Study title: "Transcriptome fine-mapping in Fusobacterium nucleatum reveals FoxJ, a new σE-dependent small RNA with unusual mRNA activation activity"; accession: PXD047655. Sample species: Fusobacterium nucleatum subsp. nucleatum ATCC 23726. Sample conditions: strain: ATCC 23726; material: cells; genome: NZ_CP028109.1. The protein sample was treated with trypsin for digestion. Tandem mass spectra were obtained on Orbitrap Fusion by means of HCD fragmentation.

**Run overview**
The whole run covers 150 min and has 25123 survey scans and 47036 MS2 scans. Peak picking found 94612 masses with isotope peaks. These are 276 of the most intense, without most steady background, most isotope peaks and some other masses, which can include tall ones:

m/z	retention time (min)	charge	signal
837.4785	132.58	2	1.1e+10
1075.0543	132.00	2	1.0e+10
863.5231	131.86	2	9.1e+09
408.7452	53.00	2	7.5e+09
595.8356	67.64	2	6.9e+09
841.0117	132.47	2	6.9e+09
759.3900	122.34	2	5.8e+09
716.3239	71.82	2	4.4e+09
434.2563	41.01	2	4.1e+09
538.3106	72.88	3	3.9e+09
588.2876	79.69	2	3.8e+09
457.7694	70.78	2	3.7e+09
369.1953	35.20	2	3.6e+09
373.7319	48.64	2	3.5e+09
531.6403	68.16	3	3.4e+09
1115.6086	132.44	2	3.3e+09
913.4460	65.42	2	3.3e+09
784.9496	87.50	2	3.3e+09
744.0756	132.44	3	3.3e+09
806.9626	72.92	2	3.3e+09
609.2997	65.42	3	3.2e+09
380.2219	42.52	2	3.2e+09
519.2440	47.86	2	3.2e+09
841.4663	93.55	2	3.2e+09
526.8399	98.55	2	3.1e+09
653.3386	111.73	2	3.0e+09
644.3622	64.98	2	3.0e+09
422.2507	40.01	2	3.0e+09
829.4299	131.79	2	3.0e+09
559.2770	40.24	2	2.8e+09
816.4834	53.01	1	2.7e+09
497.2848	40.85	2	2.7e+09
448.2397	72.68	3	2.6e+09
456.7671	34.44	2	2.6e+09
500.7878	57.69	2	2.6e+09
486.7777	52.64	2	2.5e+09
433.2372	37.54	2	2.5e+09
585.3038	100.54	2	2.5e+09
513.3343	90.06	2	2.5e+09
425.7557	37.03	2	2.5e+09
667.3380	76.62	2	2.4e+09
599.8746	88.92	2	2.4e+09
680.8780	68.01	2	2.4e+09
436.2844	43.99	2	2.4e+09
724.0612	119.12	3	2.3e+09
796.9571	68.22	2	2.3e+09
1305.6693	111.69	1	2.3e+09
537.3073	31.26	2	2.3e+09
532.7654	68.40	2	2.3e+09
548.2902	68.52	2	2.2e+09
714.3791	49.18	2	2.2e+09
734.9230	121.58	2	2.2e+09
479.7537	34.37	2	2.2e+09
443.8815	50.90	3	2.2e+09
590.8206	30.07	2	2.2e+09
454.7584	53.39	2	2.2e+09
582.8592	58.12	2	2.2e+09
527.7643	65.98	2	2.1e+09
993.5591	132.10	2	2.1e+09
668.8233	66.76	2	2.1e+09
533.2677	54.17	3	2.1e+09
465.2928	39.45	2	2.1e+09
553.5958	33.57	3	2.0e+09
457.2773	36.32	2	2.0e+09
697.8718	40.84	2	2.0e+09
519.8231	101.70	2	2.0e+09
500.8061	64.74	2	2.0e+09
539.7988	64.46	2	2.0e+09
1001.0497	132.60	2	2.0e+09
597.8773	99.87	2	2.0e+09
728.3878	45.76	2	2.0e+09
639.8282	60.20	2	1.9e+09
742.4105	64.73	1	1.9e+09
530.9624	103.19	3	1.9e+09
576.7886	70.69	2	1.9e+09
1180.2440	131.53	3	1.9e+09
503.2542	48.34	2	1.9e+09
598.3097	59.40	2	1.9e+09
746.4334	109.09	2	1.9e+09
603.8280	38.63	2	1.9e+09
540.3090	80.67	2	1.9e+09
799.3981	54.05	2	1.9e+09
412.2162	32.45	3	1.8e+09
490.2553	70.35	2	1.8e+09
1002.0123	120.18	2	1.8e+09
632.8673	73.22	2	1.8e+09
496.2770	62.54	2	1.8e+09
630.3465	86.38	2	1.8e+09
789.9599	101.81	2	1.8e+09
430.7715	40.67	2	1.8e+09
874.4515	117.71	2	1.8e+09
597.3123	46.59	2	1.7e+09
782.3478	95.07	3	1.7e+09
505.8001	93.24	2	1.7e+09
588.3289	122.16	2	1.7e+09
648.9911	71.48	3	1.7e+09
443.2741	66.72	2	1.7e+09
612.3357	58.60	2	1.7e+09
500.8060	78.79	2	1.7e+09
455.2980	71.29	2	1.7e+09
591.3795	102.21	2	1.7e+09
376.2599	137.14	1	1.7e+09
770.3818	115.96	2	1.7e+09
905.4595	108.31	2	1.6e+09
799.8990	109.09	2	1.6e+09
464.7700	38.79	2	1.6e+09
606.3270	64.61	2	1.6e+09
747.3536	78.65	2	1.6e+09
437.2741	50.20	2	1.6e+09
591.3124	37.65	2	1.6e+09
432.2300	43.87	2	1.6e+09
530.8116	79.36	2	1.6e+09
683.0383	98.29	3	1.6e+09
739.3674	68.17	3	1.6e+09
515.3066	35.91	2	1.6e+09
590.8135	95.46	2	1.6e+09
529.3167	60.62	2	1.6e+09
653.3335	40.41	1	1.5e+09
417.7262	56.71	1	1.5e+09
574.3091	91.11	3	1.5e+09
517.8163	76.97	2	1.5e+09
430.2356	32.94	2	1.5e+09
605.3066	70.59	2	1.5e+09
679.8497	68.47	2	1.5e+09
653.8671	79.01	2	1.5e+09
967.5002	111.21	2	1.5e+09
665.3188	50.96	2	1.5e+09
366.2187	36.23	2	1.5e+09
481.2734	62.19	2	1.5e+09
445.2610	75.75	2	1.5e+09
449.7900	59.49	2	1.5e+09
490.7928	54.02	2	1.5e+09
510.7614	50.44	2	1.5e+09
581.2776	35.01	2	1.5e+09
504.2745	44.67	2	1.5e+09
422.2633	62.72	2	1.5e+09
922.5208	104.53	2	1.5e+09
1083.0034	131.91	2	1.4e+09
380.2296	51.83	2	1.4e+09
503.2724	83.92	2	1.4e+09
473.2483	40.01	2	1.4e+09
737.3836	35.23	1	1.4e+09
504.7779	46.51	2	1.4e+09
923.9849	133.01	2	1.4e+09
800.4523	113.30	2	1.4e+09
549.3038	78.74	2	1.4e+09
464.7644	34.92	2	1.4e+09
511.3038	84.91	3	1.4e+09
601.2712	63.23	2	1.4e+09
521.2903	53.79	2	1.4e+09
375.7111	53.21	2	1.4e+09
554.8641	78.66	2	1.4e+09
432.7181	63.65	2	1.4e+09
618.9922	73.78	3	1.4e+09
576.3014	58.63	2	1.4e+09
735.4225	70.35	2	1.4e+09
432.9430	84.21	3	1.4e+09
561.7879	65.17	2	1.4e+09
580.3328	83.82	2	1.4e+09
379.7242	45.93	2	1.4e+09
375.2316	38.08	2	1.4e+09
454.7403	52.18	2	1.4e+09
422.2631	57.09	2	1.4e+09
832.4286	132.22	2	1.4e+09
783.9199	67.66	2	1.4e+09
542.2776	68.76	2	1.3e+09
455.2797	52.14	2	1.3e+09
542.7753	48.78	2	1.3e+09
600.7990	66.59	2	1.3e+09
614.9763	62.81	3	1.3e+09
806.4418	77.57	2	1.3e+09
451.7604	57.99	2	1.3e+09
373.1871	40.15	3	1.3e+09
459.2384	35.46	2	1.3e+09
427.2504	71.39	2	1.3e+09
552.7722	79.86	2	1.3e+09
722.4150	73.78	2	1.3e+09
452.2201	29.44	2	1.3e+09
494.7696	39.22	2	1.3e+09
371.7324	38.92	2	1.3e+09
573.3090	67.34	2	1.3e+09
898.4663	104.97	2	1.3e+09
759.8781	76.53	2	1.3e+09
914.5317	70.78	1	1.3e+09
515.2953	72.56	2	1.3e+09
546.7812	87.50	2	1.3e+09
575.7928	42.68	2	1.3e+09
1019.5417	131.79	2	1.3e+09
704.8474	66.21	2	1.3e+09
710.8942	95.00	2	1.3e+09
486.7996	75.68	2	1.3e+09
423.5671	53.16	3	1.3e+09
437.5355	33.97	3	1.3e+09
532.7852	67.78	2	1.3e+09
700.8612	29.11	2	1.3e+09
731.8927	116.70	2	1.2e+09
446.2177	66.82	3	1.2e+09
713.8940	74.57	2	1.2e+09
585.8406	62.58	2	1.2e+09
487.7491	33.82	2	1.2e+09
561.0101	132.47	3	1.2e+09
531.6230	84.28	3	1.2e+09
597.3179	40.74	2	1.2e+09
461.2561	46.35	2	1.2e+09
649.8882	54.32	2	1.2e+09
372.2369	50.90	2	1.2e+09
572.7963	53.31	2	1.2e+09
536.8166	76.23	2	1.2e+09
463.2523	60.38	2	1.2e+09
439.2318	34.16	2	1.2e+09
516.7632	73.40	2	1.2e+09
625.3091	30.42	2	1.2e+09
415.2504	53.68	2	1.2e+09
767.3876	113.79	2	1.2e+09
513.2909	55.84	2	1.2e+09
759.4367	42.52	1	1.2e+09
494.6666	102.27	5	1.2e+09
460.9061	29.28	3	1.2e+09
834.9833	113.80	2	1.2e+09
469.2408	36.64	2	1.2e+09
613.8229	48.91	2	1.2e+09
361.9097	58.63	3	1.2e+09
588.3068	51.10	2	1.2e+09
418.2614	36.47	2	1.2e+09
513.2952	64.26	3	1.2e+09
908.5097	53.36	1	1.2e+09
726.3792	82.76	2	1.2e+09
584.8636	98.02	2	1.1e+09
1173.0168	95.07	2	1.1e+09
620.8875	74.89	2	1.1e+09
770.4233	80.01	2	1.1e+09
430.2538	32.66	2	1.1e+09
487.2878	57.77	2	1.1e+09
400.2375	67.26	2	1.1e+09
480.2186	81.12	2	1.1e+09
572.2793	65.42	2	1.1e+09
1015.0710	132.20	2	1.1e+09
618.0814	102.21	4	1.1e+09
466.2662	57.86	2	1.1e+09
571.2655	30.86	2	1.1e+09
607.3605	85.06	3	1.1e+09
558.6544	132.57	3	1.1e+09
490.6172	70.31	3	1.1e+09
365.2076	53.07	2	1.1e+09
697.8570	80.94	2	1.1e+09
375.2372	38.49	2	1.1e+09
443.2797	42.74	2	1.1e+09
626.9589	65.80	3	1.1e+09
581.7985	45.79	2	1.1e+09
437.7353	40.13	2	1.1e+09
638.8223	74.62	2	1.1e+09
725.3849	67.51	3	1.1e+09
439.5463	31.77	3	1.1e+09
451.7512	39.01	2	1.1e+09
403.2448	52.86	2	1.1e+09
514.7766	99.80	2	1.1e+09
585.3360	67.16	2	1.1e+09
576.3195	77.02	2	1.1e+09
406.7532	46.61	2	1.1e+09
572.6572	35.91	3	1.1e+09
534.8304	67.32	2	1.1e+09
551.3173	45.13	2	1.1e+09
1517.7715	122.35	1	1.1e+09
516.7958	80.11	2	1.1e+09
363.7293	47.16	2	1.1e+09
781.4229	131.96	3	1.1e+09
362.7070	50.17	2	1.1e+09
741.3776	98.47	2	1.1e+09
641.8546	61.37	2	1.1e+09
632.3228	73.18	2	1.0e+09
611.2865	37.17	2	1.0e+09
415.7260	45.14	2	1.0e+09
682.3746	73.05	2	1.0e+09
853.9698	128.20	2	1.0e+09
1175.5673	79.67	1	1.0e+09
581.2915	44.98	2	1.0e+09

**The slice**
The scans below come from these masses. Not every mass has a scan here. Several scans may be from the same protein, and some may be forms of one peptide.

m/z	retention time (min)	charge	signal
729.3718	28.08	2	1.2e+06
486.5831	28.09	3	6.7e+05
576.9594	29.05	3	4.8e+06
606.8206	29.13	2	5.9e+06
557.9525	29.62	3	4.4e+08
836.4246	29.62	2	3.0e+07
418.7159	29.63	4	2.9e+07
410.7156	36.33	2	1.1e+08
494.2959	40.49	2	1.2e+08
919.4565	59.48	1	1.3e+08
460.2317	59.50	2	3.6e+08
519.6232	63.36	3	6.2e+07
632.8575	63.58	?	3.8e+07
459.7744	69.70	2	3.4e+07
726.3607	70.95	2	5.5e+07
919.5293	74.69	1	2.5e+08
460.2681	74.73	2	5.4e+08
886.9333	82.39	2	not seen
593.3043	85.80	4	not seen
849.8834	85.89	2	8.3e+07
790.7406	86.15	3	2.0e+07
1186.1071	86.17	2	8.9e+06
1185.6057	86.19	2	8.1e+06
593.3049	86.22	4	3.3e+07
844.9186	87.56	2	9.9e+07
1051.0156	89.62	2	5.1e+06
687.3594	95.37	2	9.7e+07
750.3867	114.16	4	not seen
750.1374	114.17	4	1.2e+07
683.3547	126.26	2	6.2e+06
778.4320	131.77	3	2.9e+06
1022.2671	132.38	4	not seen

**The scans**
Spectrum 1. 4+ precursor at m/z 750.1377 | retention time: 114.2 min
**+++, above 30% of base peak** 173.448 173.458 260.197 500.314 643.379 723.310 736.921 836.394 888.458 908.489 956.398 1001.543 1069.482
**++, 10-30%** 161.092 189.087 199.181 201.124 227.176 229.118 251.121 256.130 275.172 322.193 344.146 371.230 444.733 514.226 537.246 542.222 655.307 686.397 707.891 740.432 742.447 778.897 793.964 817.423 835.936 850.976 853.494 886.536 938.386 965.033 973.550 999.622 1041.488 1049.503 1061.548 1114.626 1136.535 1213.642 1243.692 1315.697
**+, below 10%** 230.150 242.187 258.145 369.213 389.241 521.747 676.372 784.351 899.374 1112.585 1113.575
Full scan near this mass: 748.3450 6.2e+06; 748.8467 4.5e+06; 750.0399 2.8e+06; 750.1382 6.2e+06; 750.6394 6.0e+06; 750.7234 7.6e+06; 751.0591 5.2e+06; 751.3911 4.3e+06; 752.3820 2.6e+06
Best candidate: TSESHIEDGIIDDITKEDLREIVELK
Certainty: 99%
From: Ethanolamine ammonia-lyase small subunit (eutC, Q8RH35)
Interpreted peaks: 260.20 is y2+, 389.24 is y3+, 886.54 is y7+, 999.62 is y8+, 500.31 is y8++, 1243.69 is y10+, 686.40 is y11++, 736.92 is y12++, 850.98 is y14++, 908.49 is y15++, 965.03 is y16++, 189.09 is b2+, 542.22 is b5+, 655.31 is b6+, 784.35 is b7+, 899.37 is b8+, 956.40 is b9+, 1069.48 is b10+, 242.19 is y2-H2O+, 371.23 is y3-H2O+, 938.39 is b9-H2O+, 161.09 is a2+, 514.23 is a5+, 1041.49 is a10+, 344.15 is int(IDD)
Probable second peptide in the scan: SELRYPAAIISNVLGEGMSSR, charge 3, m/z 750.72; its peaks: 537.25 is y5+, 723.31 is y7+, 817.42 is b7+, 836.39 is y8+, 888.46 is b8+, 1001.54 is b9+, 1049.50 is y10+, 1114.63 is b10+, 1136.54 is y11+, 1315.70 is b12+

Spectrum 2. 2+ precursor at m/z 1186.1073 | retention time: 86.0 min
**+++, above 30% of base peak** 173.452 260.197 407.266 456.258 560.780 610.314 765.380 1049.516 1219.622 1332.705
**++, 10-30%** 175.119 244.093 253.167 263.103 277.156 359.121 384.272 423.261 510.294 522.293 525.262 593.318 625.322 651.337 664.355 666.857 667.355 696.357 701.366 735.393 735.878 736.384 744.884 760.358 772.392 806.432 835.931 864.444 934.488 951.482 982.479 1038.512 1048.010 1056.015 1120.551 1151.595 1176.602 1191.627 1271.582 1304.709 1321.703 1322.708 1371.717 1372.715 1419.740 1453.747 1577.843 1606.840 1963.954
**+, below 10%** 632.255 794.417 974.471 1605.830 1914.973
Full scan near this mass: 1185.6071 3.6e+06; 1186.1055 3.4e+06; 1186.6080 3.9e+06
Best candidate: LRADHAAAQDAVLSSVNEDFLK selected as M+1
Certainty: 90%
From: Ethanolamine ammonia-lyase small subunit (eutC, Q8RH35)
Interpreted peaks: 260.20 is y2+, 407.27 is y3+, 522.29 is y4+, 651.34 is y5+, 765.38 is y6+, 864.44 is y7+, 951.48 is y8+, 1038.51 is y9+, 1151.60 is y10+, 1321.70 is y12+, 1914.97 is y18+, 456.26 is b4+, 593.32 is b5+, 664.36 is b6+, 735.39 is b7+, 806.43 is b8+, 934.49 is b9+, 1049.52 is b10+, 1120.55 is b11+, 560.78 is b11++, 1219.62 is b12+, 610.31 is b12++, 1332.71 is b13+, 666.86 is b13++, 1419.74 is b14+, 1605.83 is b16+, 1963.95 is b19+, 982.48 is b19++, 1056.02 is b20++, 253.17 is b2-NH3+, 701.37 is b14-H2O++, 744.88 is b15-H2O++, 794.42 is b16-H2O++, 1191.63 is a12+, 1304.71 is a13+, 1577.84 is a16+, 1176.60 is precursor-H2O++, 244.09 is int(QD), 263.10 is int(DF), 359.12 is int(NED), 667.36 is b13++ isotope, 1322.71 is y12+ isotope, 1606.84 is b16+ isotope

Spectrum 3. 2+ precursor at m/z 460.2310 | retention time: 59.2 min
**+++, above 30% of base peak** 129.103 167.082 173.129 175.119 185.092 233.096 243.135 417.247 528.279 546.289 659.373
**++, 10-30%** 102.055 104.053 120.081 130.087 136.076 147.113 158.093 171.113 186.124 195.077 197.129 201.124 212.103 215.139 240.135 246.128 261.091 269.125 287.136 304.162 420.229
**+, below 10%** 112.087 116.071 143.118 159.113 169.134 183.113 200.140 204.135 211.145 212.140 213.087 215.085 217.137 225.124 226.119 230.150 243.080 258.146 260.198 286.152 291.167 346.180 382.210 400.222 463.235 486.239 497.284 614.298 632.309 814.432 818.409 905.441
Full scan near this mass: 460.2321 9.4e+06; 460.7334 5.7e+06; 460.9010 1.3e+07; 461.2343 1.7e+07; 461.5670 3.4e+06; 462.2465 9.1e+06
Best candidate: EMIELER
Certainty: 99%
From: Putative enoyl-[acyl-carrier-protein] reductase II (fabI, D5RC53)
Interpreted peaks: 175.12 is y1+, 304.16 is y2+, 417.25 is y3+, 546.29 is y4+, 659.37 is y5+, 261.09 is b2+, 158.09 is y1-NH3+, 286.15 is y2-H2O+, 287.14 is y2-NH3+, 400.22 is y3-NH3+, 528.28 is y4-H2O+, 243.08 is b2-H2O+, 102.06 is a1+, 233.10 is a2+, 346.18 is a3+, 215.14 is int(IE-CO), 225.12 is int(IE-H2O), 243.14 is int(IE), 104.05 is imm(M), 112.09 is imm(R-NH3)

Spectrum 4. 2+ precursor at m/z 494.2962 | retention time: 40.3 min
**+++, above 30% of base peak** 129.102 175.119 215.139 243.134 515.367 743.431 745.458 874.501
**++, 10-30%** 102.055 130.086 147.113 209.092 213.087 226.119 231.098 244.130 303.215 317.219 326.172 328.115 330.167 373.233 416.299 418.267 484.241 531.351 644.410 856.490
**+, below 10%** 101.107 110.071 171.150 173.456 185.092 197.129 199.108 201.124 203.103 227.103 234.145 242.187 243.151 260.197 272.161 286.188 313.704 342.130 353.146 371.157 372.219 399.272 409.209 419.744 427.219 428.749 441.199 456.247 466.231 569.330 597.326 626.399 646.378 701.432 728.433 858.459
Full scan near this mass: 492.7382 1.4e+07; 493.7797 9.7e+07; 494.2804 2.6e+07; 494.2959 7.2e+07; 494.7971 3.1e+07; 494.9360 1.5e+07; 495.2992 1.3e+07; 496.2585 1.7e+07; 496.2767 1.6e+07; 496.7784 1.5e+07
Best candidate: LETEVLKR
Certainty: 99%
From: Putative enoyl-[acyl-carrier-protein] reductase II (fabI, D5RC53)
Interpreted peaks: 175.12 is y1+, 303.22 is y2+, 416.30 is y3+, 515.37 is y4+, 644.41 is y5+, 745.46 is y6+, 373.23 is y6++, 874.50 is y7+, 243.13 is b2+, 286.19 is y2-NH3+, 399.27 is y3-NH3+, 626.40 is y5-H2O+, 313.70 is y5-H2O++, 728.43 is y6-NH3+, 856.49 is y7-H2O+, 428.75 is y7-H2O++, 326.17 is b3-H2O+, 215.14 is a2+, 203.10 is int(ET-CO), 213.09 is int(ET-H2O), 231.10 is int(ET), 242.19 is int(LK), 330.17 is int(TEV), 101.11 is imm(K), 102.06 is imm(E)
Probable second peptide in the scan: KDPDITGIK, charge 2, m/z 493.78; its peaks: 147.11 is y1+, 244.13 is b2+, 260.20 is y2+, 317.22 is y3+, 418.27 is y4+, 531.35 is y5+, 646.38 is y6+, 743.43 is y7+, 858.46 is y8+

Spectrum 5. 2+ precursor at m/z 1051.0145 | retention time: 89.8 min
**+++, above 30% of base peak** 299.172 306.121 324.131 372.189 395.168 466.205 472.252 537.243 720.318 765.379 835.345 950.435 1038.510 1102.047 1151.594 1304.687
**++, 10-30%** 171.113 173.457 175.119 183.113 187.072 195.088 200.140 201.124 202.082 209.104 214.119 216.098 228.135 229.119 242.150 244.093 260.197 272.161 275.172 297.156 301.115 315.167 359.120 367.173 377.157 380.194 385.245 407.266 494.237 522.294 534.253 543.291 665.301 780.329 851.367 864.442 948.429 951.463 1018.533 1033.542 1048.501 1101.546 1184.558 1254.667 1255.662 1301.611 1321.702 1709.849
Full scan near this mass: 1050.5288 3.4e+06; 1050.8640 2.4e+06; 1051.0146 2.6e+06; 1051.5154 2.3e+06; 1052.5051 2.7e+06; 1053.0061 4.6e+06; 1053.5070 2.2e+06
Best candidate: ADHAAAQDAVLSSVNEDFLK
Certainty: 99%
From: Ethanolamine ammonia-lyase small subunit (eutC, Q8RH35)
Interpreted peaks: 260.20 is y2+, 407.27 is y3+, 522.29 is y4+, 765.38 is y6+, 864.44 is y7+, 1038.51 is y9+, 1151.59 is y10+, 1321.70 is y12+, 187.07 is b2+, 324.13 is b3+, 395.17 is b4+, 466.21 is b5+, 537.24 is b6+, 665.30 is b7+, 780.33 is b8+, 851.37 is b9+, 950.44 is b10+, 1304.69 is y12-NH3+, 306.12 is b3-H2O+, 377.16 is b4-H2O+, 367.17 is a4+, 171.11 is int(AV), 183.11 is int(LS-H2O), 201.12 is int(LS), 209.10 is int(HA), 214.12 is int(VN), 216.10 is int(QD-CO), 244.09 is int(QD), 359.12 is int(NED)

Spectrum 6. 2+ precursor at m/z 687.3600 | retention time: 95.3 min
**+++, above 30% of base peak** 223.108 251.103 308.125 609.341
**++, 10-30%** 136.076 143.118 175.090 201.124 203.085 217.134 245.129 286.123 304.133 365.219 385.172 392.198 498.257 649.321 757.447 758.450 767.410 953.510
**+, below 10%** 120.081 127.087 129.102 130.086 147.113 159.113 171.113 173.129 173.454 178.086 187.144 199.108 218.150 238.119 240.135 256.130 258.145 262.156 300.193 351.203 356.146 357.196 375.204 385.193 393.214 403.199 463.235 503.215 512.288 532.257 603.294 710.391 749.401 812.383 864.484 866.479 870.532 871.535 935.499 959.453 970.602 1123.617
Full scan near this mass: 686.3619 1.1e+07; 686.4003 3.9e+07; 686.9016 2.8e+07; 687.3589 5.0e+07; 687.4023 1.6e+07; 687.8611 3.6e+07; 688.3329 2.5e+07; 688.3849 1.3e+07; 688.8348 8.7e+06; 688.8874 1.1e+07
Best candidate: SYGISVGTPFFAK
Certainty: 99%
From: Ethanolamine ammonia-lyase small subunit (eutC, Q8RH35)
Interpreted peaks: 147.11 is y1+, 218.15 is y2+, 365.22 is y3+, 512.29 is y4+, 609.34 is y5+, 710.39 is y6+, 767.41 is y7+, 866.48 is y8+, 953.51 is y9+, 1123.62 is y11+, 251.10 is b2+, 308.13 is b3+, 129.10 is y1-H2O+, 130.09 is y1-NH3+, 201.12 is y2-NH3+, 749.40 is y7-H2O+, 375.20 is y7-H2O++, 935.50 is y9-H2O+, 403.20 is b4-H2O+, 223.11 is a2+, 143.12 is int(GI-CO), 171.11 is int(GI), 199.11 is int(TP), 217.13 is int(PF-CO), 238.12 is int(GTP-H2O), 240.14 is int(GIS-H2O), 245.13 is int(PF), 256.13 is int(GTP), 258.15 is int(GIS), 300.19 is int(ISV), 392.20 is int(PFF), 463.24 is int(PFFA), 120.08 is imm(F), 136.08 is imm(Y)

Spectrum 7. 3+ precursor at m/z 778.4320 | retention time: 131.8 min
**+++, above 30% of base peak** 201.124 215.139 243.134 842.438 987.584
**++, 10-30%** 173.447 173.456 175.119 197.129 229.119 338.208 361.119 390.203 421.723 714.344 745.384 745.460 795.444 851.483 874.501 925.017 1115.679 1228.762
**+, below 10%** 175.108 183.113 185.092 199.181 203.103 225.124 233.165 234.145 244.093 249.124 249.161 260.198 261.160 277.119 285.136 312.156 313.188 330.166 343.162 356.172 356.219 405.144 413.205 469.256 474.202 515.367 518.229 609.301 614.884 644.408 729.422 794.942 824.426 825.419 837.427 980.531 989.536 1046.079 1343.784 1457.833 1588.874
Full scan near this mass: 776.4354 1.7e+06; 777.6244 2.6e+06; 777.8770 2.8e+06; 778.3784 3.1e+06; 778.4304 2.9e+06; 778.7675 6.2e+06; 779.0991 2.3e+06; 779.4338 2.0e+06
Relative to scan 4, this peptide measures about 1345.70 Da heavier. The peaks in common include that scan's y1+, y4+, y5+, y6+ and y7+. Moved by the same mass, divided by the ion's charge: that scan's y6++ to 1046.08 (y17++ here).
Best candidate: EILEFLMNDLKLETEVLKR
Certainty: 99%
From: Putative enoyl-[acyl-carrier-protein] reductase II (fabI, D5RC53)
Interpreted peaks: 175.12 is y1+, 515.37 is y4+, 644.41 is y5+, 745.46 is y6+, 874.50 is y7+, 987.58 is y8+, 1115.68 is y9+, 1228.76 is y10+, 614.88 is y10++, 1343.78 is y11+, 1457.83 is y12+, 729.42 is y12++, 1588.87 is y13+, 794.94 is y13++, 851.48 is y14++, 925.02 is y15++, 989.54 is y16++, 1046.08 is y17++, 243.13 is b2+, 356.22 is b3+, 980.53 is y16-H2O++, 225.12 is b2-H2O+, 338.21 is b3-H2O+, 215.14 is a2+, 201.12 is int(DL-CO), 229.12 is int(DL), 233.17 is int(FL-CO), 249.12 is int(EF-CO), 261.16 is int(FL), 277.12 is int(EF), 312.16 is int(TEV-H2O), 330.17 is int(TEV), 343.16 is int(NDL), 361.12 is int(MND), 390.20 is int(LEF), 474.20 is int(LMND), 795.44 is y13++ isotope

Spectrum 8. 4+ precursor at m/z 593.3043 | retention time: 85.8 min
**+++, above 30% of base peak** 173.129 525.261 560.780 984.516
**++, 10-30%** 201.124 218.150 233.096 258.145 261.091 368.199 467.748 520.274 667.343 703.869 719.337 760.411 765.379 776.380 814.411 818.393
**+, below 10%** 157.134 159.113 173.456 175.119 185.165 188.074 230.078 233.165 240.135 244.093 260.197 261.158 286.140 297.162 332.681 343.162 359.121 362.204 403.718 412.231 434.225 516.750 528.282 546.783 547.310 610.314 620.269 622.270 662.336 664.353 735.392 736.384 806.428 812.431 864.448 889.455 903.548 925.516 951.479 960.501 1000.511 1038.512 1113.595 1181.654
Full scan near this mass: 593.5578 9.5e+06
Compared with scan 5, the neutral mass is about 269.17 Da heavier. Shared peaks include scan 5's y2+, y6+, y7+ and y9+. Moved by the same mass: scan 5's b4+ to 664.35 (b6+ here), b5+ to 735.39 (b7+ here), b6+ to 806.43 (b8+ here).
Best candidate: LRADHAAAQDAVLSSVNEDFLK
Certainty: 99%
From: Ethanolamine ammonia-lyase small subunit (eutC, Q8RH35)
Interpreted peaks: 260.20 is y2+, 765.38 is y6+, 864.45 is y7+, 951.48 is y8+, 1038.51 is y9+, 889.46 is y17++, 297.16 is b5++, 664.35 is b6+, 332.68 is b6++, 735.39 is b7+, 368.20 is b7++, 806.43 is b8+, 403.72 is b8++, 467.75 is b9++, 525.26 is b10++, 560.78 is b11++, 610.31 is b12++, 516.75 is b10-NH3++, 286.14 is int(DAV), 343.16 is int(VNE), 359.12 is int(NED)

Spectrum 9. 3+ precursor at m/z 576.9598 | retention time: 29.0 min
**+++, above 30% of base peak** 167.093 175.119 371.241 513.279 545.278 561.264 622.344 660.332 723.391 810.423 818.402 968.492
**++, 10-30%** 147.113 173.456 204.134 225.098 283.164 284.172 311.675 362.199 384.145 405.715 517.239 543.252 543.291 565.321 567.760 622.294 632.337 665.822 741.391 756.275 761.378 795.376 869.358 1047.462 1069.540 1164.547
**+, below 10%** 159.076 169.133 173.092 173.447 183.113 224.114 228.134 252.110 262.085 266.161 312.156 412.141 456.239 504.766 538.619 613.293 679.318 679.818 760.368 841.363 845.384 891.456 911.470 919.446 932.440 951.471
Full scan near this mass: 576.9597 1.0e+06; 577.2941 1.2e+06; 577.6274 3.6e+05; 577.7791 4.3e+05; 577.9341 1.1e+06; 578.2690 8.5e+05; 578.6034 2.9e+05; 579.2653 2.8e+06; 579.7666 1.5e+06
Best candidate: DRSTTVTGTSTGH(+57.02)PVR
Certainty: 90%
From: Putative enoyl-[acyl-carrier-protein] reductase II (fabI, D5RC53)
Interpreted peaks: 175.12 is y1+, 371.24 is y3+, 565.32 is y4+, 283.16 is y4++, 622.34 is y5+, 311.68 is y5++, 723.39 is y6+, 362.20 is y6++, 810.42 is y7+, 405.72 is y7++, 911.47 is y8+, 456.24 is y8++, 968.49 is y9+, 1069.54 is y10+, 538.62 is y15+++, 561.26 is b5+, 660.33 is b6+, 761.38 is b7+, 818.40 is b8+, 919.45 is b9+, 1164.55 is b12+, 679.82 is b13++, 951.47 is y9-NH3+, 543.25 is b5-H2O+, 632.34 is a6+, 891.46 is a9+, 159.08 is int(TG), 224.11 is int(GH(+57.02)-CO), 252.11 is int(GH(+57.02))

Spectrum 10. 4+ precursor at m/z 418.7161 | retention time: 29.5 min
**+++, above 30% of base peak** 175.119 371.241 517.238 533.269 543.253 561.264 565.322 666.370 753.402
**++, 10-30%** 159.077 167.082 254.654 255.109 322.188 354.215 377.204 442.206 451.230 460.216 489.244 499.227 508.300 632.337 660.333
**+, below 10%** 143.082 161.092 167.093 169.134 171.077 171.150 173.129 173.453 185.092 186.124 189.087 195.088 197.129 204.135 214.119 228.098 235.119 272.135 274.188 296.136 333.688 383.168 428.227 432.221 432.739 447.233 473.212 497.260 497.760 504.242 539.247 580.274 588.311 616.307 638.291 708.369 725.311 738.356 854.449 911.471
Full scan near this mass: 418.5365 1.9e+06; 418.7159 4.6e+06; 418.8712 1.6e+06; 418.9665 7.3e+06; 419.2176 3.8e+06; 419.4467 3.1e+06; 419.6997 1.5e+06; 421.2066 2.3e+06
Compared with scan 9, this peptide measures about 57.02 Da lighter. Shared peaks include that scan's b5+, b6+, y1+ and y3+. Moved by the same mass, divided by the ion's charge: that scan's y4+ to 508.30, y4++ to 254.65, y5+ to 565.32, y6+ to 666.37, y6++ to 333.69.
Best candidate: DRSTTVTGTSTGHPVR
Certainty: 99%
From: Putative enoyl-[acyl-carrier-protein] reductase II (fabI, D5RC53)
Interpreted peaks: 175.12 is y1+, 274.19 is y2+, 371.24 is y3+, 186.12 is y3++, 508.30 is y4+, 254.65 is y4++, 565.32 is y5+, 666.37 is y6+, 333.69 is y6++, 753.40 is y7+, 377.20 is y7++, 854.45 is y8+, 911.47 is y9+, 272.14 is b2+, 460.22 is b4+, 561.26 is b5+, 660.33 is b6+, 354.22 is y3-NH3+, 447.23 is y9-H2O++, 497.76 is y10-H2O++, 255.11 is b2-NH3+, 442.21 is b4-H2O+, 543.25 is b5-H2O+, 432.22 is a4+, 533.27 is a5+, 632.34 is a6+, 159.08 is int(TG), 161.09 is int(ST-CO), 167.09 is int(GH-CO), 169.13 is int(PV-CO), 171.08 is int(ST-H2O), 189.09 is int(ST), 195.09 is int(GH), 197.13 is int(PV), 235.12 is int(HP), 296.14 is int(TGH), 383.17 is int(STGH)

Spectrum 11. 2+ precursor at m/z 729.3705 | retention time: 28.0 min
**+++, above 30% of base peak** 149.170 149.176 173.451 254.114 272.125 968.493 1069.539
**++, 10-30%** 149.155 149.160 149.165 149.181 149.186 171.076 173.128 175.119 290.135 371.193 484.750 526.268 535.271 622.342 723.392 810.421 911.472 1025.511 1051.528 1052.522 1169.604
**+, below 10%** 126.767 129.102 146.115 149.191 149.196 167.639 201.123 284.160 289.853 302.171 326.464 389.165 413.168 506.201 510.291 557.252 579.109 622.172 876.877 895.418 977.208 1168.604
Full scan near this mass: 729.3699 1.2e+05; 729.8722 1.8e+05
Compared with scan 9, the neutral mass is about 271.13 Da lighter. Shared peaks include that scan's y1+, y5+, y6+, y7+, y8+, y9+ and y10+. Shifted by that mass: that scan's b5+ to 290.14 (b3+ here).
Best candidate: STTVTGTSTGH(+57.02)PVR
Certainty: 70%
From: Putative enoyl-[acyl-carrier-protein] reductase II (fabI, D5RC53), if the peptide is right
Interpreted peaks: 175.12 is y1+, 622.34 is y5+, 723.39 is y6+, 810.42 is y7+, 911.47 is y8+, 968.49 is y9+, 484.75 is y9++, 1069.54 is y10+, 535.27 is y10++, 1168.60 is y11+, 290.14 is b3+, 1051.53 is y10-H2O+, 1052.52 is y10-NH3+, 526.27 is y10-H2O++, 171.08 is b2-H2O+, 272.13 is b3-H2O+, 371.19 is b4-H2O+, 173.13 is int(TV-CO), 201.12 is int(TV), 284.16 is int(TTV-H2O), 302.17 is int(TTV)

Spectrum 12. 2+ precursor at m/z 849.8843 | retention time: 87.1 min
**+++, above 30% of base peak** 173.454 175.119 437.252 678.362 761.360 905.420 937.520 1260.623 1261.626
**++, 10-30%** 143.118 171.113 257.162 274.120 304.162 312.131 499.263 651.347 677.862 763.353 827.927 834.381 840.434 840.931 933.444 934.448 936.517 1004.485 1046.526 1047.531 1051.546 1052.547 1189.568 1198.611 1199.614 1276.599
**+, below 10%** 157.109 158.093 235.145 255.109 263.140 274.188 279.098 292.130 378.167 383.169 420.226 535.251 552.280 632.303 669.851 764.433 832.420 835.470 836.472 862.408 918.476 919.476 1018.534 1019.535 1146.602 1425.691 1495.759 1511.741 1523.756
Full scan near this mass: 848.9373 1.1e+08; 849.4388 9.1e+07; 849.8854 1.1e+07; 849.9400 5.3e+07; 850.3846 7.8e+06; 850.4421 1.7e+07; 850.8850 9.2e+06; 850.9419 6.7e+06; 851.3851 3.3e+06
Best candidate: GSFMSGQVAAMVNDER
Certainty: 99%
From: Putative enoyl-[acyl-carrier-protein] reductase II (fabI, D5RC53)
Interpreted peaks: 175.12 is y1+, 304.16 is y2+, 632.30 is y5+, 834.38 is y7+, 905.42 is y8+, 1004.49 is y9+, 1189.57 is y11+, 1276.60 is y12+, 292.13 is b3+, 157.11 is y1-H2O+, 158.09 is y1-NH3+, 274.12 is b3-H2O+
Probable second peptide in the scan: VAGDRFDTAIVDYVR, charge 2, m/z 848.94; its peaks: 171.11 is b2+, 274.19 is y2+, 437.25 is y3+, 499.26 is b5+, 552.28 is y4+, 651.35 is y5+, 761.36 is b7+, 764.43 is y6+, 835.47 is y7+, 862.41 is b8+, 933.44 is b9+, 936.52 is y8+, 1046.53 is b10+, 1051.55 is y9+, 1198.61 is y10+, 1260.62 is b12+

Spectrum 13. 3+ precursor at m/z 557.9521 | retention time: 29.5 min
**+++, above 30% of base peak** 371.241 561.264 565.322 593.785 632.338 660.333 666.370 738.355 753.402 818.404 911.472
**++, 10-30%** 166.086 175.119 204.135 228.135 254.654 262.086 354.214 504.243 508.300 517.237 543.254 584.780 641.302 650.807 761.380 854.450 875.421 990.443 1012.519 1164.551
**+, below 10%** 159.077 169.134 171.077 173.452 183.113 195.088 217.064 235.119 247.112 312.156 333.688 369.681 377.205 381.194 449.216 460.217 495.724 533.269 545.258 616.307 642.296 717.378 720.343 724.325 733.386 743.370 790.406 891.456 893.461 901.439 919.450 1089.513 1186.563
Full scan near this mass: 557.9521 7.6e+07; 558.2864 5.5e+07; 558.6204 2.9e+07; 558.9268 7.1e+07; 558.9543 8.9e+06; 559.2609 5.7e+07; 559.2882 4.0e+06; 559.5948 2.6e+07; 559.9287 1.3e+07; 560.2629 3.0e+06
The same neutral mass as scan 10, in a different charge state and at about the same time. Recurring here: that scan's y4++, y5+, y6+, y6++, y7+, y7++, y8+ and y9+.
Best candidate: DRSTTVTGTSTGHPVR
Certainty: 99%
From: Putative enoyl-[acyl-carrier-protein] reductase II (fabI, D5RC53)
Interpreted peaks: 175.12 is y1+, 371.24 is y3+, 508.30 is y4+, 254.65 is y4++, 565.32 is y5+, 666.37 is y6+, 333.69 is y6++, 753.40 is y7+, 377.21 is y7++, 854.45 is y8+, 911.47 is y9+, 1012.52 is y10+, 460.22 is b4+, 561.26 is b5+, 660.33 is b6+, 761.38 is b7+, 381.19 is b7++, 818.40 is b8+, 919.45 is b9+, 1164.55 is b12+, 354.21 is y3-NH3+, 893.46 is y9-H2O+, 543.25 is b5-H2O+, 743.37 is b7-H2O+, 901.44 is b9-H2O+, 1089.51 is b11-H2O+, 545.26 is b11-H2O++, 533.27 is a5+, 632.34 is a6+, 733.39 is a7+, 790.41 is a8+, 891.46 is a9+, 159.08 is int(TG), 195.09 is int(GH), 235.12 is int(HP)
Probable second peptide in the scan: GAVM(+15.99)NPVDHPHGGGEGK, charge 3, m/z 558.93; its peaks: 204.14 is y2+, 228.14 is b3+, 504.24 is y6+, 641.30 is y7+, 738.36 is y8+, 990.44 is y10+, 1186.56 is y12+

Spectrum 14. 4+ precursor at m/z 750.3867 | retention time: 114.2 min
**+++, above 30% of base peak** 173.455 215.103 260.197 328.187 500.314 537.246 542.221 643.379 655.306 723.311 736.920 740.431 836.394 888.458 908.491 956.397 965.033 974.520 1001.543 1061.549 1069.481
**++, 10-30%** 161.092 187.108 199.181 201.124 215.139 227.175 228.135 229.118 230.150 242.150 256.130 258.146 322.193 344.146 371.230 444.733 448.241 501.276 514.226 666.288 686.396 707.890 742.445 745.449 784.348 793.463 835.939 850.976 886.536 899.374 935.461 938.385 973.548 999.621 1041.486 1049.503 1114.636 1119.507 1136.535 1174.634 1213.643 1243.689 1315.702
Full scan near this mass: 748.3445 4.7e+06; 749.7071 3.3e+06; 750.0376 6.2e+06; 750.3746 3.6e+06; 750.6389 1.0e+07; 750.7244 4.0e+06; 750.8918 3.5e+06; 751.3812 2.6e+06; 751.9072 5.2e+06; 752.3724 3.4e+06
Best candidate: TSESHIEDGIIDDITKEDLREIVELK selected as M+1
Certainty: 99%
From: Ethanolamine ammonia-lyase small subunit (eutC, Q8RH35)
Interpreted peaks: 260.20 is y2+, 886.54 is y7+, 999.62 is y8+, 500.31 is y8++, 1243.69 is y10+, 686.40 is y11++, 736.92 is y12++, 793.46 is y13++, 850.98 is y14++, 908.49 is y15++, 965.03 is y16++, 542.22 is b5+, 655.31 is b6+, 784.35 is b7+, 899.37 is b8+, 956.40 is b9+, 1069.48 is b10+, 371.23 is y3-H2O+, 938.39 is b9-H2O+, 161.09 is a2+, 514.23 is a5+, 1041.49 is a10+, 344.15 is int(IDD)

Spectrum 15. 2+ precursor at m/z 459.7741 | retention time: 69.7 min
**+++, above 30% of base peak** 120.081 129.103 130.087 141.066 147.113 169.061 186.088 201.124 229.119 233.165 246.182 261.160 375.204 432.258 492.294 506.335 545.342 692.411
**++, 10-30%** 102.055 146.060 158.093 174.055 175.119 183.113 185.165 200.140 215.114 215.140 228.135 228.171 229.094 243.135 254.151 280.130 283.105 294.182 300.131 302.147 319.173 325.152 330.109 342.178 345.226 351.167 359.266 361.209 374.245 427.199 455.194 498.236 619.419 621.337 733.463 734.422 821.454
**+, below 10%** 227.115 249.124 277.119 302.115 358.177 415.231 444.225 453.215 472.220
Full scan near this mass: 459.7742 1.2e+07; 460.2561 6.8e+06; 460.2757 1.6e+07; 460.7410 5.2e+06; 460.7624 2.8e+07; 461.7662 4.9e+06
Best candidate: ANNLFIVK
Certainty: 99%
From: Ethanolamine ammonia-lyase small subunit (eutC, Q8RH35)
Interpreted peaks: 147.11 is y1+, 246.18 is y2+, 359.27 is y3+, 506.34 is y4+, 619.42 is y5+, 733.46 is y6+, 186.09 is b2+, 300.13 is b3+, 129.10 is y1-H2O+, 130.09 is y1-NH3+, 228.17 is y2-H2O+, 169.06 is b2-NH3+, 283.11 is b3-NH3+, 158.09 is a2+, 342.18 is int(NNL), 374.25 is int(LFI), 375.20 is int(NLF), 120.08 is imm(F)
Probable second peptide in the scan: ANIEFGLR, charge 2, m/z 460.25; its peaks: 175.12 is y1+, 345.23 is y3+, 492.29 is y4+, 621.34 is y5+, 734.42 is y6+

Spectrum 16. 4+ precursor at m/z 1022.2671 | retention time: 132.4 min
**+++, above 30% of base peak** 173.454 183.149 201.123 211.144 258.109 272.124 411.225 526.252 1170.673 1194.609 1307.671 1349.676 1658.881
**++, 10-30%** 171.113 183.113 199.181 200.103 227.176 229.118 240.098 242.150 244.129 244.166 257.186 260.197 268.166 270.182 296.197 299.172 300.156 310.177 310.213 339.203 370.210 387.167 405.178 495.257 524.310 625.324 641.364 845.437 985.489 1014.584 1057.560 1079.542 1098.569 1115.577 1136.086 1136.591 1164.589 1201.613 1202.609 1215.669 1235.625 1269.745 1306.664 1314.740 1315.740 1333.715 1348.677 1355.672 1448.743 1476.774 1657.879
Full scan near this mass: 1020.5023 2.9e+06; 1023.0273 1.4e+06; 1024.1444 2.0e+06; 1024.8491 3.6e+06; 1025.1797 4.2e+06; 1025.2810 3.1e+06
Best candidate: VGLADDVSEVLGAEVTC(+57.02)VLIGERPGLATAESMSAYITYK selected as M+1
Certainty: 90%
From: Ethanolamine ammonia-lyase small subunit (eutC, Q8RH35)
Interpreted peaks: 310.18 is y2+, 411.23 is y3+, 524.31 is y4+, 845.44 is y7+, 1079.54 is y20++, 1136.09 is y21++, 270.18 is b3+, 985.49 is b10+, 1098.57 is b11+, 1355.67 is b14+, 1136.59 is y21++ isotope

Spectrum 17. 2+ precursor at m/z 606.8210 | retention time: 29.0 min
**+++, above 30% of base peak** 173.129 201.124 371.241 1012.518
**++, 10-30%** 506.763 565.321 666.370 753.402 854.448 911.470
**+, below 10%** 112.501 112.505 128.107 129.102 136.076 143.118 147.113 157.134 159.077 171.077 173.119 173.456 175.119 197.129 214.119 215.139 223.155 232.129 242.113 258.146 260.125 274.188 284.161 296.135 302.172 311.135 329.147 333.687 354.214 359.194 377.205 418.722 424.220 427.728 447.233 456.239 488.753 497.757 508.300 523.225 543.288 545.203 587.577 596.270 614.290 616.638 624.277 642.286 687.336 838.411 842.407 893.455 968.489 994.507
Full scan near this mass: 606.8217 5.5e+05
Compared with scan 13, the neutral mass is about 459.21 Da lighter. Recurring here: scan 13's y5+, y6+, y6++, y7+, y7++, y8+, y9+ and y10+. Shifted by that mass: scan 13's b6+ to 201.12 (b2+ here), b7+ to 302.17 (b3+ here), b8+ to 359.19 (b4+ here).
Best candidate: TVTGTSTGHPVR
Certainty: 99%
From: Putative enoyl-[acyl-carrier-protein] reductase II (fabI, D5RC53)
Interpreted peaks: 175.12 is y1+, 274.19 is y2+, 371.24 is y3+, 508.30 is y4+, 565.32 is y5+, 666.37 is y6+, 333.69 is y6++, 753.40 is y7+, 377.21 is y7++, 854.45 is y8+, 427.73 is y8++, 911.47 is y9+, 456.24 is y9++, 1012.52 is y10+, 506.76 is y10++, 201.12 is b2+, 302.17 is b3+, 359.19 is b4+, 842.41 is b9+, 354.21 is y3-NH3+, 418.72 is y8-H2O++, 893.46 is y9-H2O+, 447.23 is y9-H2O++, 994.51 is y10-H2O+, 497.76 is y10-H2O++, 284.16 is b3-H2O+, 687.34 is b8-H2O+, 173.13 is a2+, 159.08 is int(TG), 197.13 is int(PV), 242.11 is int(TGT-H2O), 258.15 is int(VTG), 260.13 is int(TGT), 296.14 is int(TGH)

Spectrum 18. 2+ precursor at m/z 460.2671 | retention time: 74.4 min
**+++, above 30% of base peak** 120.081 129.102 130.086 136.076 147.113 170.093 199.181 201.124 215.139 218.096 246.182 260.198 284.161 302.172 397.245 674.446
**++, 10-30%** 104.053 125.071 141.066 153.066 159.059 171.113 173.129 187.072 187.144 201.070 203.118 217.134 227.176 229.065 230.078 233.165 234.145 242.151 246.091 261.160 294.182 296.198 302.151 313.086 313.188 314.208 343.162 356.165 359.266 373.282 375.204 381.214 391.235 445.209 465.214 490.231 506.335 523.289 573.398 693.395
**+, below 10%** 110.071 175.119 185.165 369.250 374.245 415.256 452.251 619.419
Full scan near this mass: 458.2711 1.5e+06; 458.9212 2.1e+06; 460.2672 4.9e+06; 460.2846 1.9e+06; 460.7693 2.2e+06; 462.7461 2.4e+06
Relative to scan 15, the neutral mass is about 0.99 Da heavier. Shared peaks include that scan's y1+, y2+, y3+, y4+ and y5+. Shifted by that mass: that scan's b2+ to 187.07.
Best candidate: AN(+0.98)NLFIVK
Certainty: 95%
From: Ethanolamine ammonia-lyase small subunit (eutC, Q8RH35)
Interpreted peaks: 147.11 is y1+, 246.18 is y2+, 359.27 is y3+, 506.34 is y4+, 619.42 is y5+, 187.07 is b2+, 129.10 is y1-H2O+, 130.09 is y1-NH3+, 120.08 is imm(F)

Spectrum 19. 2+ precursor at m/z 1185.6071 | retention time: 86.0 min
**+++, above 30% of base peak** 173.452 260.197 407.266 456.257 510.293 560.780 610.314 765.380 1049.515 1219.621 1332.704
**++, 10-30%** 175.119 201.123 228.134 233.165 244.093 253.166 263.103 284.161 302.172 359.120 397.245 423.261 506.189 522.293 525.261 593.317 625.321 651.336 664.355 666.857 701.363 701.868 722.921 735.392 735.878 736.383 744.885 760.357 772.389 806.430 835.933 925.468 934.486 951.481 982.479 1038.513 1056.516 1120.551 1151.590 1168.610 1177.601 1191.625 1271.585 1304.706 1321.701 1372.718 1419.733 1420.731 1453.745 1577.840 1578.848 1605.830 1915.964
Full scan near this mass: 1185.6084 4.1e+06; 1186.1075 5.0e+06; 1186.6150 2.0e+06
Same neutral mass as scan 8, in a different charge state and at about the same time. Recurring here: scan 8's b7+, b8+, b11++, b12++, y2+, y6+, y8+ and y9+.
Best candidate: LRADHAAAQDAVLSSVNEDFLK
Certainty: 99%
From: Ethanolamine ammonia-lyase small subunit (eutC, Q8RH35)
Interpreted peaks: 260.20 is y2+, 407.27 is y3+, 522.29 is y4+, 651.34 is y5+, 765.38 is y6+, 951.48 is y8+, 1038.51 is y9+, 1151.59 is y10+, 1321.70 is y12+, 456.26 is b4+, 593.32 is b5+, 664.36 is b6+, 735.39 is b7+, 806.43 is b8+, 934.49 is b9+, 1049.52 is b10+, 1120.55 is b11+, 560.78 is b11++, 1219.62 is b12+, 610.31 is b12++, 1332.70 is b13+, 666.86 is b13++, 1419.73 is b14+, 1605.83 is b16+, 982.48 is b19++, 253.17 is b2-NH3+, 701.36 is b14-H2O++, 744.89 is b15-H2O++, 1191.63 is a12+, 1304.71 is a13+, 1577.84 is a16+, 201.12 is int(LS), 244.09 is int(QD), 263.10 is int(DF), 359.12 is int(NED), 506.19 is int(NEDF), 701.87 is b14-H2O++ isotope, 1420.73 is b14+ isotope, 1578.85 is a16+ isotope

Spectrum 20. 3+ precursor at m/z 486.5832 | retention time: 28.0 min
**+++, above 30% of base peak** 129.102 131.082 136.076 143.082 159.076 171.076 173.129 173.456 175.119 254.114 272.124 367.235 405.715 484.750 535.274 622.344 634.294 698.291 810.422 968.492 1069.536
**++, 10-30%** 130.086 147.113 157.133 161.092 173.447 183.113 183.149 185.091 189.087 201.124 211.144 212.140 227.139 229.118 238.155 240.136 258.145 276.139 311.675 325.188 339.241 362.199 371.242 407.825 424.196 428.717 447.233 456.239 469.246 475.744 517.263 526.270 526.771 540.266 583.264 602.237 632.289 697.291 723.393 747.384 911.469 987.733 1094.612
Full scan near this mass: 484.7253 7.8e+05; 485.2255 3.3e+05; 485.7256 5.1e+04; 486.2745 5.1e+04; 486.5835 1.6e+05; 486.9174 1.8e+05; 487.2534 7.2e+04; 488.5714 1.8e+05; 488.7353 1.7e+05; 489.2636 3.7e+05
Relative to scan 17, this peptide measures about 245.10 Da heavier. Shared peaks include scan 17's y1+ and y3+. Moved by the same mass, divided by the ion's charge: that scan's y5+ to 810.42 (y7+ here), y6+ to 911.47 (y8+ here), y6++ to 456.24 (y8++ here).
Best candidate: STTVTGTSTGH(+57.02)PVR
Certainty: 75%
From: Putative enoyl-[acyl-carrier-protein] reductase II (fabI, D5RC53), if the peptide is right
Interpreted peaks: 175.12 is y1+, 371.24 is y3+, 622.34 is y5+, 311.68 is y5++, 723.39 is y6+, 362.20 is y6++, 810.42 is y7+, 405.72 is y7++, 911.47 is y8+, 456.24 is y8++, 968.49 is y9+, 484.75 is y9++, 1069.54 is y10+, 535.27 is y10++, 189.09 is b2+, 447.23 is y8-H2O++, 475.74 is y9-H2O++, 526.27 is y10-H2O++, 171.08 is b2-H2O+, 272.12 is b3-H2O+, 161.09 is a2+, 240.14 is int(VTG-H2O), 258.15 is int(VTG), 526.77 is y10-H2O++ isotope

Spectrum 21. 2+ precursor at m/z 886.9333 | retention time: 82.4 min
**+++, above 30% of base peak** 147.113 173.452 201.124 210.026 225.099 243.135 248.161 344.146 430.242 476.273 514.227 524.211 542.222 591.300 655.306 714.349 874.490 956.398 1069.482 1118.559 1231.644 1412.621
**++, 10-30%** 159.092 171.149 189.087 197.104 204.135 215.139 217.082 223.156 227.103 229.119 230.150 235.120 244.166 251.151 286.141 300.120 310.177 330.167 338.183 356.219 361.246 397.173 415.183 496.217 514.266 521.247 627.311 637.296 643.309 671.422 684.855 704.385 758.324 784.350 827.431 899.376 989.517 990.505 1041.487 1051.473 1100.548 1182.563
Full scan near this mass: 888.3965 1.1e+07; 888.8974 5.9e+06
Compared with scan 1, the neutral mass is about 1224.67 Da lighter. Shared peaks include scan 1's b2+, b5+, b6+, b7+, b8+, b9+ and b10+.
Best candidate: TSESHIEDGIIDDITK
Certainty: 99%
From: Ethanolamine ammonia-lyase small subunit (eutC, Q8RH35)
Interpreted peaks: 147.11 is y1+, 248.16 is y2+, 361.25 is y3+, 476.27 is y4+, 591.30 is y5+, 704.39 is y6+, 874.49 is y8+, 989.52 is y9+, 1118.56 is y10+, 1231.64 is y11+, 684.86 is y12++, 189.09 is b2+, 542.22 is b5+, 655.31 is b6+, 784.35 is b7+, 899.38 is b8+, 956.40 is b9+, 1069.48 is b10+, 1182.56 is b11+, 1412.62 is b13+, 230.15 is y2-H2O+, 1100.55 is y10-H2O+, 300.12 is b3-H2O+, 524.21 is b5-H2O+, 637.30 is b6-H2O+, 1051.47 is b10-H2O+, 514.23 is a5+, 627.31 is a6+, 1041.49 is a10+, 197.10 is int(SH-CO), 201.12 is int(ID-CO), 215.14 is int(IT), 217.08 is int(SE), 223.16 is int(HI-CO), 225.10 is int(SH), 229.12 is int(ID), 243.14 is int(IE), 251.15 is int(HI), 286.14 is int(DGI), 330.17 is int(DIT), 338.18 is int(SHI), 344.15 is int(IDD), 415.18 is int(IEDG)

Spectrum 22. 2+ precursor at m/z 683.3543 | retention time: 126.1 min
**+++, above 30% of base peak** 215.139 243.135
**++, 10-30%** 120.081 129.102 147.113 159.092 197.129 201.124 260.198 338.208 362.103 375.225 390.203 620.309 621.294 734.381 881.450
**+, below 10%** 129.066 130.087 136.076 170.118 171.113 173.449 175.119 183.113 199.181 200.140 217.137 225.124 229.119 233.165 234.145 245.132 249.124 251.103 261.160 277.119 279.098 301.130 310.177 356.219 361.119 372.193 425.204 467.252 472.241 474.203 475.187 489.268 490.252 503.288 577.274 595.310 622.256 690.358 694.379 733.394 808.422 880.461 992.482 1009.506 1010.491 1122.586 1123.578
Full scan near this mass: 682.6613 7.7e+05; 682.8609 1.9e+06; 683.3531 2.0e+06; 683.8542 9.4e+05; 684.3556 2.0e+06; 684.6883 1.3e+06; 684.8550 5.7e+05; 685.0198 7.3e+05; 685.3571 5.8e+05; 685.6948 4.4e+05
Against scan 7, the neutral mass is about 967.58 Da lighter. Shared peaks include scan 7's b2+ and b3+. Shifted by that mass: scan 7's y12+ to 490.25 (y4+ here), y13+ to 621.29 (y5+ here).
Best candidate: EILEFLMN(+0.98)DLK
Certainty: 95%
From: Putative enoyl-[acyl-carrier-protein] reductase II (fabI, D5RC53)
Interpreted peaks: 147.11 is y1+, 260.20 is y2+, 375.23 is y3+, 490.25 is y4+, 621.29 is y5+, 734.38 is y6+, 881.45 is y7+, 1010.49 is y8+, 1123.58 is y9+, 243.14 is b2+, 356.22 is b3+, 129.10 is y1-H2O+, 130.09 is y1-NH3+, 472.24 is y4-H2O+, 992.48 is y8-H2O+, 225.12 is b2-H2O+, 338.21 is b3-H2O+, 467.25 is b4-H2O+, 215.14 is a2+, 201.12 is int(DL-CO), 217.14 is int(LM-CO), 229.12 is int(DL), 233.17 is int(FL-CO), 245.13 is int(LM), 249.12 is int(EF-CO), 261.16 is int(FL), 277.12 is int(EF), 362.10 is int(MN(+0.98)D), 372.19 is int(LEF-H2O), 390.20 is int(LEF), 475.19 is int(LMN(+0.98)D), 503.29 is int(ILEF), 120.08 is imm(F)

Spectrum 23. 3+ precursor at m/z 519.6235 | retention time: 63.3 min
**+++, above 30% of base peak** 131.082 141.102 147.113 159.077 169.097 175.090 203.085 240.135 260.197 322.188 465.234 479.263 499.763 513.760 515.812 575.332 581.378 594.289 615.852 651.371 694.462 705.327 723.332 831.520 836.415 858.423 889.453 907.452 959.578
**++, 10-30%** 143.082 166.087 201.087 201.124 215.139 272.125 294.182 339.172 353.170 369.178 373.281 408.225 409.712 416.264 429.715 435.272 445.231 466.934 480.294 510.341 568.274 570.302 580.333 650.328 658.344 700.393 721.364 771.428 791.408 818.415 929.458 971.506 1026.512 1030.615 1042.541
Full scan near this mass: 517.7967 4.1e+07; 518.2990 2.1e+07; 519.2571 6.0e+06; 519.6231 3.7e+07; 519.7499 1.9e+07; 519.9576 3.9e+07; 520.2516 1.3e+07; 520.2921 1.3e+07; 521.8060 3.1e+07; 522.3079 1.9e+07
Best candidate: GTPAAEAGAHIAHIIK
Certainty: 99%
From: Ethanolamine ammonia-lyase small subunit (eutC, Q8RH35)
Interpreted peaks: 147.11 is y1+, 260.20 is y2+, 373.28 is y3+, 510.34 is y4+, 581.38 is y5+, 694.46 is y6+, 831.52 is y7+, 416.26 is y7++, 959.58 is y9+, 480.29 is y9++, 1030.62 is y10+, 515.81 is y10++, 580.33 is y11++, 615.85 is y12++, 651.37 is y13++, 466.93 is y14+++, 159.08 is b2+, 131.08 is a2+, 240.14 is int(PAA), 272.13 is int(AAE), 322.19 is int(AHI), 369.18 is int(PAAE), 435.27 is int(IAHI)
Probable second peptide in the scan: MALEDANFK, charge 2, m/z 519.75; its peaks: 203.09 is b2+, 294.18 is y2+, 408.23 is y3+, 479.26 is y4+, 594.29 is y5+, 723.33 is y6+, 836.42 is y7+, 907.45 is y8+

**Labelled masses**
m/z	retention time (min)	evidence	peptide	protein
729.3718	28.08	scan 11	STTVTGTSTGH(+57.02)PVR (uncertain)	fabI, if the peptide is right
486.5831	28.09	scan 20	STTVTGTSTGH(+57.02)PVR (uncertain)	fabI, if the peptide is right
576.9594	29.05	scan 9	DRSTTVTGTSTGH(+57.02)PVR	fabI
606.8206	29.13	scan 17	TVTGTSTGHPVR	fabI
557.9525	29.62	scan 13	DRSTTVTGTSTGHPVR	fabI
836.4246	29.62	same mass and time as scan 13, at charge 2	DRSTTVTGTSTGHPVR	fabI
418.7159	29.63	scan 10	DRSTTVTGTSTGHPVR	fabI
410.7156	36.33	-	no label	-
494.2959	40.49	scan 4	LETEVLKR	fabI
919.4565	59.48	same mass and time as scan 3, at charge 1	EMIELER	fabI
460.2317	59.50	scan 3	EMIELER	fabI
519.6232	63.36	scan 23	GTPAAEAGAHIAHIIK	eutC
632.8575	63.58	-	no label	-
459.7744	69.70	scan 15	ANNLFIVK	eutC
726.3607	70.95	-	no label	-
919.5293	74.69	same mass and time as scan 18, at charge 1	AN(+0.98)NLFIVK	eutC
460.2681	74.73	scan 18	AN(+0.98)NLFIVK	eutC
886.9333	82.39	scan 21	TSESHIEDGIIDDITK	eutC
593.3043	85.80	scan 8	LRADHAAAQDAVLSSVNEDFLK	eutC
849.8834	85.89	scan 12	GSFMSGQVAAMVNDER	fabI
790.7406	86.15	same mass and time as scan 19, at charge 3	LRADHAAAQDAVLSSVNEDFLK	eutC
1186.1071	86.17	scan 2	LRADHAAAQDAVLSSVNEDFLK selected as M+1	eutC
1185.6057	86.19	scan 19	LRADHAAAQDAVLSSVNEDFLK	eutC
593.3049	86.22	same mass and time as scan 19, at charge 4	LRADHAAAQDAVLSSVNEDFLK	eutC
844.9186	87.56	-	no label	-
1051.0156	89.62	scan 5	ADHAAAQDAVLSSVNEDFLK	eutC
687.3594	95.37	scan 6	SYGISVGTPFFAK	eutC
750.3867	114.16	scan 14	TSESHIEDGIIDDITKEDLREIVELK selected as M+1	eutC
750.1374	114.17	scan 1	TSESHIEDGIIDDITKEDLREIVELK	eutC
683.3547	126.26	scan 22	EILEFLMN(+0.98)DLK	fabI
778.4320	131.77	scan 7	EILEFLMNDLKLETEVLKR	fabI
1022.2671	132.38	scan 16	VGLADDVSEVLGAEVTC(+57.02)VLIGERPGLATAESMSAYITYK selected as M+1	eutC

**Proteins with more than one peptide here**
- Scans 1, 2, 5, 6, 8, 14, 15, 16, 18, 19, 21 and 23: 8 peptides of Ethanolamine ammonia-lyase small subunit (eutC, Q8RH35). These scans cover residues 35-60, 96-125, 192-204, 208-246 and 266-281 of its 295 residues.
- Scans 3, 4, 7, 9, 10, 12, 13, 17 and 22: 7 peptides of Putative enoyl-[acyl-carrier-protein] reductase II (fabI, D5RC53). These scans cover residues 216-231, 240-246, 274-289 and 293-311 of its 318 residues. Scans 11 and 20 may belong here too.